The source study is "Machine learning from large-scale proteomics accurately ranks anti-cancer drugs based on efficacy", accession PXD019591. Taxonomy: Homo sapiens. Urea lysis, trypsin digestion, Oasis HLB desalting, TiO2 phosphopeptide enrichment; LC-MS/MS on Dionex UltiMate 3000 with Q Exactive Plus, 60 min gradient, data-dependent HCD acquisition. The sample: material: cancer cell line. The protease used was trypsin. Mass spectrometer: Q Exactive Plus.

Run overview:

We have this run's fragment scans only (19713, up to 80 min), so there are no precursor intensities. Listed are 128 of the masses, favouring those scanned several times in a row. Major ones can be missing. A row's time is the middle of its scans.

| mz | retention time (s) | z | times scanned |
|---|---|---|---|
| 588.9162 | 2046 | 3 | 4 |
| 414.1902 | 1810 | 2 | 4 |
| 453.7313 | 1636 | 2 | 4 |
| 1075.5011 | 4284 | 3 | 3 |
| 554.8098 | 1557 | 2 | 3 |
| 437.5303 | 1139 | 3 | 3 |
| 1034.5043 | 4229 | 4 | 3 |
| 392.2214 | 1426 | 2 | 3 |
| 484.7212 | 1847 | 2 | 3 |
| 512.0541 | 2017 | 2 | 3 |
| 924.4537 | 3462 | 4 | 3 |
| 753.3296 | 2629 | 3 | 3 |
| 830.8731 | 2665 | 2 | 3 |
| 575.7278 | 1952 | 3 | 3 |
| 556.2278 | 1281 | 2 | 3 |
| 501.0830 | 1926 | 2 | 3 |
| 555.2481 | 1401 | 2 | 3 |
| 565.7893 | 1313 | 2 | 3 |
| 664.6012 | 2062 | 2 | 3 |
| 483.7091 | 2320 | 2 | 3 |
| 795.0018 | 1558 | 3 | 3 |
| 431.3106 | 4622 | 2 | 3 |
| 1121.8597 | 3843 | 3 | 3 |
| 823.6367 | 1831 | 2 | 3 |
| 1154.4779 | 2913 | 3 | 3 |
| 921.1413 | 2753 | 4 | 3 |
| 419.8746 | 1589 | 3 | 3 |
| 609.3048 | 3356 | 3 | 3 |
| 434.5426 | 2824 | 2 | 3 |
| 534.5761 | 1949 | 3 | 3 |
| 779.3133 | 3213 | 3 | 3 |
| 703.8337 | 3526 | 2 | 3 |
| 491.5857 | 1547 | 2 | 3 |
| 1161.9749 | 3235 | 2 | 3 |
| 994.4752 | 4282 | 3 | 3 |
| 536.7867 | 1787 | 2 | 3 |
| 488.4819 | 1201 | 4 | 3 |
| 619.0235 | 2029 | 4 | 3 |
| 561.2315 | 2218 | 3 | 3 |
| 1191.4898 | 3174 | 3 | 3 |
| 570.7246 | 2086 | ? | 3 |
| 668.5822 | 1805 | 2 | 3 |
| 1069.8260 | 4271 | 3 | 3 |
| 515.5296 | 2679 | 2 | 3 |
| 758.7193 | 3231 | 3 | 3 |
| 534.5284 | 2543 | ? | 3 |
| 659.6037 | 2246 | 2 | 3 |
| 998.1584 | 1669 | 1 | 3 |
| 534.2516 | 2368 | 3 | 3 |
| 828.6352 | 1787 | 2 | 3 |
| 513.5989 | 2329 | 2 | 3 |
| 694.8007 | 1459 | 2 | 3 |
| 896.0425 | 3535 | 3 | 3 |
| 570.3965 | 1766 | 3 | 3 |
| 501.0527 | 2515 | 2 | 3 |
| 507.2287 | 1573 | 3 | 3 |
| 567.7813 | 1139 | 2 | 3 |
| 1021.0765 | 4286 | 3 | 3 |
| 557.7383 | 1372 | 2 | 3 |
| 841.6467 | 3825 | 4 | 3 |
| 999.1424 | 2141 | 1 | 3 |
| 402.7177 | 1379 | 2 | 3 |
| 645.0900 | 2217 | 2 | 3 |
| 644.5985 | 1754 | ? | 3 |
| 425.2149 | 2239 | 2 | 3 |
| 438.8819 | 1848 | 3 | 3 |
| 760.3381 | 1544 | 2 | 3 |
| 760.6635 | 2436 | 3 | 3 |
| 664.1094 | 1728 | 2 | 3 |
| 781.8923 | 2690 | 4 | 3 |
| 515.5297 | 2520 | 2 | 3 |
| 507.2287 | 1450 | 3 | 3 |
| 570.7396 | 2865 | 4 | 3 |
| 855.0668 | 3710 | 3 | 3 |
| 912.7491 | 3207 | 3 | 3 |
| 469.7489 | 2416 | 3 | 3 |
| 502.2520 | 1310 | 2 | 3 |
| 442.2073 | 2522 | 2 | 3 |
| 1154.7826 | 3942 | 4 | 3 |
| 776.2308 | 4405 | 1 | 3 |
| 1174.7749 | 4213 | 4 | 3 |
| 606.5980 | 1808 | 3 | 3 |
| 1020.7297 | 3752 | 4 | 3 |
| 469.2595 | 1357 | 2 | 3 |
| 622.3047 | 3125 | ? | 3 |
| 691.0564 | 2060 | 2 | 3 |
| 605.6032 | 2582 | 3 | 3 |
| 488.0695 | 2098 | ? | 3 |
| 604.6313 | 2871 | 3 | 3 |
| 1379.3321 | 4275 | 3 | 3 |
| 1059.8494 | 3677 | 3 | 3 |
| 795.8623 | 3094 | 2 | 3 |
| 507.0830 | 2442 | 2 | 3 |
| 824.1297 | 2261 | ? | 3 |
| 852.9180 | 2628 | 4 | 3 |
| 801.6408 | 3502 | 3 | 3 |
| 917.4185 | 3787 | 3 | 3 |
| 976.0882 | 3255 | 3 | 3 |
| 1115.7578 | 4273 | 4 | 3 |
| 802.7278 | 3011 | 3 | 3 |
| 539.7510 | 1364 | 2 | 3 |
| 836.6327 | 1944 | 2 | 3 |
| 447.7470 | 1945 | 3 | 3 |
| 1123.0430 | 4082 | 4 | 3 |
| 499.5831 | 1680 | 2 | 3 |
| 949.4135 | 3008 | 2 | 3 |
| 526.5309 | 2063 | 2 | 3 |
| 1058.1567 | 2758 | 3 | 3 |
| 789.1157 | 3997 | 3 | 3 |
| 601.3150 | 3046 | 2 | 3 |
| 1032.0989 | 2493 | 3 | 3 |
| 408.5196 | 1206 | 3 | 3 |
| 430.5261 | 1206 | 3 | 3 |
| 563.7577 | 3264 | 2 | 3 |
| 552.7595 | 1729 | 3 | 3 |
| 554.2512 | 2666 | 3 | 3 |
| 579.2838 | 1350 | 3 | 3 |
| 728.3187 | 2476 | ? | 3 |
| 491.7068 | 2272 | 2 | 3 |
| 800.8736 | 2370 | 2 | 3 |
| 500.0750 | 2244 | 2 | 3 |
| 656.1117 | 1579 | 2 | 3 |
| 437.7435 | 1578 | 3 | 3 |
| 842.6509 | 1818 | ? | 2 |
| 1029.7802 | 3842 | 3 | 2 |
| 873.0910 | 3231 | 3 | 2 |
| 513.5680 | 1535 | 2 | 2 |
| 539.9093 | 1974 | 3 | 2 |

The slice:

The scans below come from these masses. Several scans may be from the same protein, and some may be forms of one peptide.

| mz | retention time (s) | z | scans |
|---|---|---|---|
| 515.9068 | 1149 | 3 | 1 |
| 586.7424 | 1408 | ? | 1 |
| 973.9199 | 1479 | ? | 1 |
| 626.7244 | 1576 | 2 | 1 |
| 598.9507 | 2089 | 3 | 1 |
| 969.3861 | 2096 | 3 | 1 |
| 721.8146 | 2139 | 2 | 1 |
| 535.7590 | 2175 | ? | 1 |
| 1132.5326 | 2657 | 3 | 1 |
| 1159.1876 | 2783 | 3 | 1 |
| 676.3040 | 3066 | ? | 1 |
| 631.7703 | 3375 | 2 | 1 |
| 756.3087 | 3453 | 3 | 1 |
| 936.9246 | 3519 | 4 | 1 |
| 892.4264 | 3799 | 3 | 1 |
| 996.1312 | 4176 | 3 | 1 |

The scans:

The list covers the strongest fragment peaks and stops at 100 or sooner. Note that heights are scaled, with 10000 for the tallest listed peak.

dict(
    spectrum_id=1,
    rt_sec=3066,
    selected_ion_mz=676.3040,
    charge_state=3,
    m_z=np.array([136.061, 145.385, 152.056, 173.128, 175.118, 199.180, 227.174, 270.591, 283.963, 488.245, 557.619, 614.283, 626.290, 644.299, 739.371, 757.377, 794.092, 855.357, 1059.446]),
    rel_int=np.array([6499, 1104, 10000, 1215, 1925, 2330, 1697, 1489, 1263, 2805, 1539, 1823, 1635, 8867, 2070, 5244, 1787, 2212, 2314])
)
Possible sequences: {"LLSSNEDDANILSS(ph)PTDR": "80%", "LLSSNEDDANILS(ph)SPTDR": "10%"}
These differ only in where the modification sits.
Source protein: Mediator of RNA polymerase II transcription subunit 24 (MED24, O75448)
Annotated peaks (first sequence):
y1: 175.118
y4: 488.245
y7: 855.357
b2: 227.174
b10: 1059.446
y6-H3PO4: 644.299
y7-H3PO4: 757.377
a2: 199.180

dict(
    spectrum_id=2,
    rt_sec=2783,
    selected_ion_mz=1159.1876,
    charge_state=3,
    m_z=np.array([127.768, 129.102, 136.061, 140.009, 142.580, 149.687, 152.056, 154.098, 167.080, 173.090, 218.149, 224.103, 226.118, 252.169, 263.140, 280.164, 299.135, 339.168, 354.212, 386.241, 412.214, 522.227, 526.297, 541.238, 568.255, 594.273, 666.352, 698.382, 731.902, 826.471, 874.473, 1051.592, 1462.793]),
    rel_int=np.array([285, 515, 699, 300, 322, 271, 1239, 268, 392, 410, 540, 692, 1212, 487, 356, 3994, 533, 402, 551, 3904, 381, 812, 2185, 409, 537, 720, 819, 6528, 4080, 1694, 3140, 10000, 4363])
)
Possible sequences: {"ATS(ph)PLC(cam)TSTASMVSSS(ph)PSTPSNIPQKPSQPAAK": "30%", "ATS(ph)PLC(cam)TSTASMVSS(ph)SPSTPSNIPQKPSQPAAK": "10%", "ATS(ph)PLC(cam)TSTASMVS(ph)SSPSTPSNIPQKPSQPAAK": "5%", "ATS(ph)PLC(cam)TSTAS(ph)MVSSSPSTPSNIPQKPSQPAAK": "5%"}
These differ only in where the modification sits.
Source protein: CAP-Gly domain-containing linker protein 1 (CLIP1, P30622), if the peptide is right
Annotated peaks (first sequence):
y2: 218.149
y4: 386.241
y7: 698.382
y8: 826.471
y10: 1051.592
y10++: 526.297
y14: 1462.793
y14++: 731.902
y17++: 874.473
b2: 173.090
y1-H2O: 129.102
b4-H3PO4: 339.168
int PQ: 226.118
int PSN: 299.135
int PQK: 354.212
int PQKPSQ: 666.352

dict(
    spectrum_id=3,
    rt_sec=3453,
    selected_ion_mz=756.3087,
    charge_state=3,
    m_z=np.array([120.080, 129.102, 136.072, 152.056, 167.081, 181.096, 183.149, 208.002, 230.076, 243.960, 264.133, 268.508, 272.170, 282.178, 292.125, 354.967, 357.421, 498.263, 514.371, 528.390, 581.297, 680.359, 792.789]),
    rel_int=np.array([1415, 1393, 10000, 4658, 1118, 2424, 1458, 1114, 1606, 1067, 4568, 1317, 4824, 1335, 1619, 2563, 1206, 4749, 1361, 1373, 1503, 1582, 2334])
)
Possible sequences: unknown

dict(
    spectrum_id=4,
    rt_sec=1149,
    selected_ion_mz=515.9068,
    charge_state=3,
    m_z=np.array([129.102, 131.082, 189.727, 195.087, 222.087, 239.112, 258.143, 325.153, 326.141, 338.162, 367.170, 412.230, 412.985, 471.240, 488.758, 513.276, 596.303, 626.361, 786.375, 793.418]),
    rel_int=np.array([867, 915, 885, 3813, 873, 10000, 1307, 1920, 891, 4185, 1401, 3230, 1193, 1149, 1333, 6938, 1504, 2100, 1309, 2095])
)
Possible sequences: {"THSAGTS(ph)PTITHQK": "70%", "THSAGT(ph)SPTITHQK": "10%"}
These differ only in where the modification sits.
Source protein: Insulin receptor substrate 1 (IRS1, P35568)
Annotated peaks (first sequence):
y3: 412.230
y4: 513.276
y5: 626.361
b2: 239.112
b3: 326.141
y1-H2O: 129.102
y2-NH3: 258.143
int THQ: 367.170

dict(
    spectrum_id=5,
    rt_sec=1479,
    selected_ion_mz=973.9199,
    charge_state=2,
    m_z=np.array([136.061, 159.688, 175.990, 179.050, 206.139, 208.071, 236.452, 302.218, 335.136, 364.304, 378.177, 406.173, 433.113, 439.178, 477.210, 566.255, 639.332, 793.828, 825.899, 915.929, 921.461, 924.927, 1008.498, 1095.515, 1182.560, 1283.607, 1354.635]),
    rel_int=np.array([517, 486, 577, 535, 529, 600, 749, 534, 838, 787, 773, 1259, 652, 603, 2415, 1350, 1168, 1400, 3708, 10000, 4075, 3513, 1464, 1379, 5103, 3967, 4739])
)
Possible sequences: {"ES(ph)PGAAATSSSGPQAQQHR": "90%"}
Source protein: 7SK snRNA methylphosphate capping enzyme (MEPCE, Q7L2J0)
Annotated peaks:
y5: 639.332
y8: 921.461
y9: 1008.498
y10: 1095.515
y11: 1182.560
y12: 1283.607
y13: 1354.635
y17++: 825.899
b4-H2O: 433.113
b7-H3PO4: 566.255
parent-H3PO4++: 924.927

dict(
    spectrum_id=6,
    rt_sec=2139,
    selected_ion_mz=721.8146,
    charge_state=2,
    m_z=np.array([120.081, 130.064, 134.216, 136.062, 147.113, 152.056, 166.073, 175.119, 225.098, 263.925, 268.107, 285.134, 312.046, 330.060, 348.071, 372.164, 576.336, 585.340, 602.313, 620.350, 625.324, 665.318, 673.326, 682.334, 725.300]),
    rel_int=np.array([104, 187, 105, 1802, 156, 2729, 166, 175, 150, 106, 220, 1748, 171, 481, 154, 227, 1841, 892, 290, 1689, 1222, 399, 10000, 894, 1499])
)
Possible sequences: not identified

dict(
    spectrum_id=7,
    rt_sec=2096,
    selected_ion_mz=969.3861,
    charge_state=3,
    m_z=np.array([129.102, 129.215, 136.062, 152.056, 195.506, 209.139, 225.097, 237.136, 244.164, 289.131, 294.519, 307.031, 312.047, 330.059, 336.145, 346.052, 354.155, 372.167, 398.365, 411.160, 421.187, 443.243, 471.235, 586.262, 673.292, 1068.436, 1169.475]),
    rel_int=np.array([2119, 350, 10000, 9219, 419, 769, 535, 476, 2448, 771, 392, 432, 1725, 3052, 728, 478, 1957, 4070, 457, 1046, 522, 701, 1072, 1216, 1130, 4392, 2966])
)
Possible sequences: {"FSHVDSPNSEC(cam)KGEDATDDQFES(ph)PK": "85%"}
Source protein: Sickle tail protein homolog (KIAA1217, Q5T5P2)
Annotated peaks:
y2: 244.164
y3: 411.160
b3: 372.167
b4: 471.235
b5: 586.262
b6: 673.292
y1-H2O: 129.102
y19-H3PO4++: 1068.436
y21-H3PO4++: 1169.475
b3-H2O: 354.155
a4: 443.243

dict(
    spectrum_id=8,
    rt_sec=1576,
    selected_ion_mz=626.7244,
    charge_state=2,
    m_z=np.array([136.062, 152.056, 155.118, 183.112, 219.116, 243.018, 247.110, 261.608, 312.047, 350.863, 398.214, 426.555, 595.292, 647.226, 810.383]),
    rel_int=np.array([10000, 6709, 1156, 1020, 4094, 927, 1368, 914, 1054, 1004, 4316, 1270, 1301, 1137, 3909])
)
Possible sequences: {"M(ox)VS(ph)QSQPGS(ph)R": "45%", "M(ox)VSQS(ph)QPGS(ph)R": "15%"}
These differ only in where the modification sits.
Source protein: CLIP-associating protein 2 (CLASP2, O75122), if the peptide is right
Annotated peaks (first sequence):
b2: 247.110
y4-H3PO4: 398.214
b2-CH4SO: 183.112
a2: 219.116

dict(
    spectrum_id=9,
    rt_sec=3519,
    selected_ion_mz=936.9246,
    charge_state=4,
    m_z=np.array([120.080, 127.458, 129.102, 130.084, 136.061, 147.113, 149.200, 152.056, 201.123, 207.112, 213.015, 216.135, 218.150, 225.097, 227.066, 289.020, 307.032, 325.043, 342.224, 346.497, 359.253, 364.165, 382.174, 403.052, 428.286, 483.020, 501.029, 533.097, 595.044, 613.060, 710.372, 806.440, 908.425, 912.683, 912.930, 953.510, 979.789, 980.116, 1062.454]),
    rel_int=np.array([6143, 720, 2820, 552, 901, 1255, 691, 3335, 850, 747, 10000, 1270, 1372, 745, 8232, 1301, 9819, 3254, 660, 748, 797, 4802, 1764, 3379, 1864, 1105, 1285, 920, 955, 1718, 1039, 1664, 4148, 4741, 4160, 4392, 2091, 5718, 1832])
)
Possible sequences: not identified

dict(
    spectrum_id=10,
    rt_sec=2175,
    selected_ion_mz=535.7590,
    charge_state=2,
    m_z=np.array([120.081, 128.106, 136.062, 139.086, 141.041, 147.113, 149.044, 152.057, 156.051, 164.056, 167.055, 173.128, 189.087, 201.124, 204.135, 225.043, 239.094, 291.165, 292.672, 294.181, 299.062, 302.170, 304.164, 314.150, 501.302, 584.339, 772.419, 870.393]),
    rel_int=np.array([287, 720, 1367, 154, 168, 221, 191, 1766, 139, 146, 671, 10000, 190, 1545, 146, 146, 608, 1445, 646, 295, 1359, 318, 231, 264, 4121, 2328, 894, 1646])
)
Possible sequences: {"SITST(ph)PLSGK": "98%"}
Source protein: Ankycorbin (RAI14, Q9P0K7)
Annotated peaks:
y1: 147.113
y2: 204.135
y3: 291.165
y5: 501.302
y8: 870.393
b2: 201.124
b3: 302.170
y6-H3PO4: 584.339
y6-H3PO4++: 292.672
y8-H3PO4: 772.419
a2: 173.128
int TS: 189.087

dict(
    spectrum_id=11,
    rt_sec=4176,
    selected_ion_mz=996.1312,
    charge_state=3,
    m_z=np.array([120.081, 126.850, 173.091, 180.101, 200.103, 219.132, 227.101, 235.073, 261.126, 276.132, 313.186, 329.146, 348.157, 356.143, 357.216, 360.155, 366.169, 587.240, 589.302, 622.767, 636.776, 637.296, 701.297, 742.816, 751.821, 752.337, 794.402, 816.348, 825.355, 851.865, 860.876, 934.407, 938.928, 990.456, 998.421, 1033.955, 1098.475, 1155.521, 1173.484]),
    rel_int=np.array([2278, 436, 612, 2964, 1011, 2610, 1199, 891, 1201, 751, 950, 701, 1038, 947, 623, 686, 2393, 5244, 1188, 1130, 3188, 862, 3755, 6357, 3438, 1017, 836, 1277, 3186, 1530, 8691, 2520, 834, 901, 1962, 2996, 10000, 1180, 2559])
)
Possible sequences: {"PEEVHHGEEEVETFAFQAEIAQLM(ox)SL": "99%"}
Source protein: Heat shock protein HSP 90-beta (HSP90AB1, P08238)
Annotated peaks:
y2: 219.132
y3: 366.169
b2: 227.101
b3: 356.143
b10: 1173.484
b10++: 587.240
b11++: 636.776
b12++: 701.297
b13++: 751.821
b14++: 825.355
b15++: 860.876
b16++: 934.407
b17++: 998.421
b18++: 1033.955
b19++: 1098.475
y3-H2O: 348.157
y5-H2O: 589.302
b13-H2O++: 742.816
b14-H2O++: 816.348
b15-H2O++: 851.865
parent-NH3+++: 990.456
int QA: 200.103
int M(ox)S: 235.073
int LM(ox): 261.126
int FQ: 276.132
int IAQ: 313.186
int QAE: 329.146
imm. F: 120.081

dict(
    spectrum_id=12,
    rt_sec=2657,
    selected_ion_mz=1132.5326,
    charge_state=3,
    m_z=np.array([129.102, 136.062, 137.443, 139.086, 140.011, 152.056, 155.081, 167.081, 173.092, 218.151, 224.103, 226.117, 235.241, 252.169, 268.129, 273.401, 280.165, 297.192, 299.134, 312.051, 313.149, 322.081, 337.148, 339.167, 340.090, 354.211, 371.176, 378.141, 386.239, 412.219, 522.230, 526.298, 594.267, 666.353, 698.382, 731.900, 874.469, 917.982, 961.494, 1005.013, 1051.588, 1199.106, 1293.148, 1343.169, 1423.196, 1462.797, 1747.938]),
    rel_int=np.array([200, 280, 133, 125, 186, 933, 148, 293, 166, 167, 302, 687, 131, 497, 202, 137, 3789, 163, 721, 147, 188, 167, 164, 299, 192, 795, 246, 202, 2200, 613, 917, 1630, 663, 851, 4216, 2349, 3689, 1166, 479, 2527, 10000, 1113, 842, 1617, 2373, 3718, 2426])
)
Possible sequences: {"ATS(ph)PLC(cam)TSTASMVSSSPSTPSNIPQKPSQPAAK": "85%"}
Source protein: CAP-Gly domain-containing linker protein 1 (CLIP1, P30622)
Annotated peaks:
y2: 218.151
y4: 386.239
y7: 698.382
y10: 1051.588
y10++: 526.298
y14: 1462.797
y14++: 731.900
y17: 1747.938
y17++: 874.469
y18++: 917.982
y19++: 961.494
y20++: 1005.013
y24++: 1199.106
y26++: 1293.148
b2: 173.092
b3: 340.090
y1-H2O: 129.102
b2-H2O: 155.081
b3-H2O: 322.081
b4-H3PO4: 339.167
int PQ: 226.117
int PSN: 299.134
int PSQ: 313.149
int PQK: 354.211
int PLC(cam): 371.176
int S(ph)PL: 378.141
int PSNI: 412.219
int PQKPSQ: 666.353

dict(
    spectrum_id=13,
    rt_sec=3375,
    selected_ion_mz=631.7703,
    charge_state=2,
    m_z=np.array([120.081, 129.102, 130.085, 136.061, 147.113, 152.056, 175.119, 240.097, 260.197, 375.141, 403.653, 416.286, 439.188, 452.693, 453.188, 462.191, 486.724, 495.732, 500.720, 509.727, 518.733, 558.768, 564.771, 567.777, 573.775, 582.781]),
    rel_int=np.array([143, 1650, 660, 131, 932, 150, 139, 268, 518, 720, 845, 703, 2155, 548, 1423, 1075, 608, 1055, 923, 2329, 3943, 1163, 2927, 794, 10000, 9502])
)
Possible sequences: no reliable match

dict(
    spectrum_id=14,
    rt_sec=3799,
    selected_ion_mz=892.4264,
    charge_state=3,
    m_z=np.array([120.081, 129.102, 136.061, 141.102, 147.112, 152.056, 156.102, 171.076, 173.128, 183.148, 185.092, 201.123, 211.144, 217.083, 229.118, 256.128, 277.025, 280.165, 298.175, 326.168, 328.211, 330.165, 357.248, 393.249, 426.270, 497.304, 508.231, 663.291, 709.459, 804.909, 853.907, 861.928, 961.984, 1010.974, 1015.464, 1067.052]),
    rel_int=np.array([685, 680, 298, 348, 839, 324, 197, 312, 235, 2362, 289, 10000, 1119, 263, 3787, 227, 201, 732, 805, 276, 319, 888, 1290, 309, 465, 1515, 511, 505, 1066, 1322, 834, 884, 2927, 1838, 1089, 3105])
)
Possible sequences: {"DITDPLSLNTC(cam)TDEGHVVLAS(ph)PLK": "90%"}
Source protein: 7SK snRNA methylphosphate capping enzyme (MEPCE, Q7L2J0)
Annotated peaks:
y1: 147.112
y3: 357.248
y18++: 1010.974
b2: 229.118
b3: 330.165
y1-H2O: 129.102
y4-H3PO4: 426.270
y5-H3PO4: 497.304
y7-H3PO4: 709.459
y15-H3PO4++: 804.909
y16-H3PO4++: 861.928
y18-H3PO4++: 961.984
y20-H3PO4++: 1067.052
a2: 201.123
int PL-CO: 183.148
int PL: 211.144
int TD: 217.083
int PLS-H2O: 280.165
int PLS: 298.175
int DPL: 326.168

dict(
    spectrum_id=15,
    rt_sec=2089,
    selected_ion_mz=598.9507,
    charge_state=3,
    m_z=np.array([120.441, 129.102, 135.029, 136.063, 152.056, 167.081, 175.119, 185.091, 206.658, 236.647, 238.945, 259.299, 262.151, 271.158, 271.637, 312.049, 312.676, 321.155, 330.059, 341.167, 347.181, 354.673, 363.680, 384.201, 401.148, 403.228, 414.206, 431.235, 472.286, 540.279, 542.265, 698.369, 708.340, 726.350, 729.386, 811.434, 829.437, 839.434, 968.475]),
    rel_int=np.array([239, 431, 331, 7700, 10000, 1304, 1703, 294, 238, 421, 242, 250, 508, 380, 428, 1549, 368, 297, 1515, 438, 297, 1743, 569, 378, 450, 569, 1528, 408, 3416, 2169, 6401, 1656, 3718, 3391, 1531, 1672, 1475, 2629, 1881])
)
Possible sequences: {"RQEQPSIESTS(ph)PISR": "85%", "RQEQPSIES(ph)TSPISR": "5%", "RQEQPSIEST(ph)SPISR": "5%"}
These differ only in where the modification sits.
Source protein: Sickle tail protein homolog (KIAA1217, Q5T5P2)
Annotated peaks (first sequence):
y1: 175.119
y2: 262.151
y4: 472.286
y4++: 236.647
b3: 414.206
b4: 542.265
b4++: 271.637
b6: 726.350
b6++: 363.680
b7: 839.434
b8: 968.475
y5-H3PO4++: 271.158
y7-H3PO4: 729.386
b6-H2O: 708.340
b6-H2O++: 354.673
a7: 811.434
int PS-H2O: 167.081
int PS: 185.091

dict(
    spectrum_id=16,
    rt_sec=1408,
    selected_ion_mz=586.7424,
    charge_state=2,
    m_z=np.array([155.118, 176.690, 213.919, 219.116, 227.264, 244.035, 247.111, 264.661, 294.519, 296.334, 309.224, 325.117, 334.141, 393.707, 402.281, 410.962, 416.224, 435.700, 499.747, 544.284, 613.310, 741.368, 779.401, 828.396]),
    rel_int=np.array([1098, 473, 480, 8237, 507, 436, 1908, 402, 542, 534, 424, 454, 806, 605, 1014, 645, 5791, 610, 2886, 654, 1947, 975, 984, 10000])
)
Possible sequences: {"M(ox)VSQS(ph)QPGSR": "98%"}
Source protein: CLIP-associating protein 2 (CLASP2, O75122)
Annotated peaks:
y4: 416.224
y5: 544.284
b2: 247.111
b3: 334.141
y6-H3PO4: 613.310
y7-H3PO4: 741.368
y8-H3PO4: 828.396
a2: 219.116

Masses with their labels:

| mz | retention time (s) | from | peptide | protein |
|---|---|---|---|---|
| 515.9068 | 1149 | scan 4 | THSAGTS(ph)PTITHQK (site uncertain) | IRS1 |
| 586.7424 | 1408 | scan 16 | M(ox)VSQS(ph)QPGSR | CLASP2 |
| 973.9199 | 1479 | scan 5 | ES(ph)PGAAATSSSGPQAQQHR | MEPCE |
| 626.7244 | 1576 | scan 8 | M(ox)VS(ph)QSQPGS(ph)R (only a guess) | CLASP2, if the peptide is right |
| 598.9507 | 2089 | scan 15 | RQEQPSIESTS(ph)PISR (site uncertain) | KIAA1217 |
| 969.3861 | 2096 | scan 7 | FSHVDSPNSEC(cam)KGEDATDDQFES(ph)PK | KIAA1217 |
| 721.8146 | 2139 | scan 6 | no label | - |
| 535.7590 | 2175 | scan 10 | SITST(ph)PLSGK | RAI14 |
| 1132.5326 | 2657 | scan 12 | ATS(ph)PLC(cam)TSTASMVSSSPSTPSNIPQKPSQPAAK | CLIP1 |
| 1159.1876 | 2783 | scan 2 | ATS(ph)PLC(cam)TSTASMVSSS(ph)PSTPSNIPQKPSQPAAK (only a guess) | CLIP1, if the peptide is right |
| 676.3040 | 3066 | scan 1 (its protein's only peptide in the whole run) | LLSSNEDDANILSS(ph)PTDR (site uncertain) | MED24 (rests on one peptide) |
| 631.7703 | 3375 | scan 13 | no label | - |
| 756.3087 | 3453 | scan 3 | no label | - |
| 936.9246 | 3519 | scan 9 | no label | - |
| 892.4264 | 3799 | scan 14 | DITDPLSLNTC(cam)TDEGHVVLAS(ph)PLK | MEPCE |
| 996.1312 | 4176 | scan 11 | PEEVHHGEEEVETFAFQAEIAQLM(ox)SL | HSP90AB1 |

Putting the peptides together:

- Scans 5 and 14: 2 peptides of 7SK snRNA methylphosphate capping enzyme (MEPCE, Q7L2J0). These scans cover residues 68-86 and 234-257 of its 689 residues.
- Scans 7 and 15: 2 peptides of Sickle tail protein homolog (KIAA1217, Q5T5P2). These scans cover residues 1546-1570 and 1640-1654 of its 1943 residues.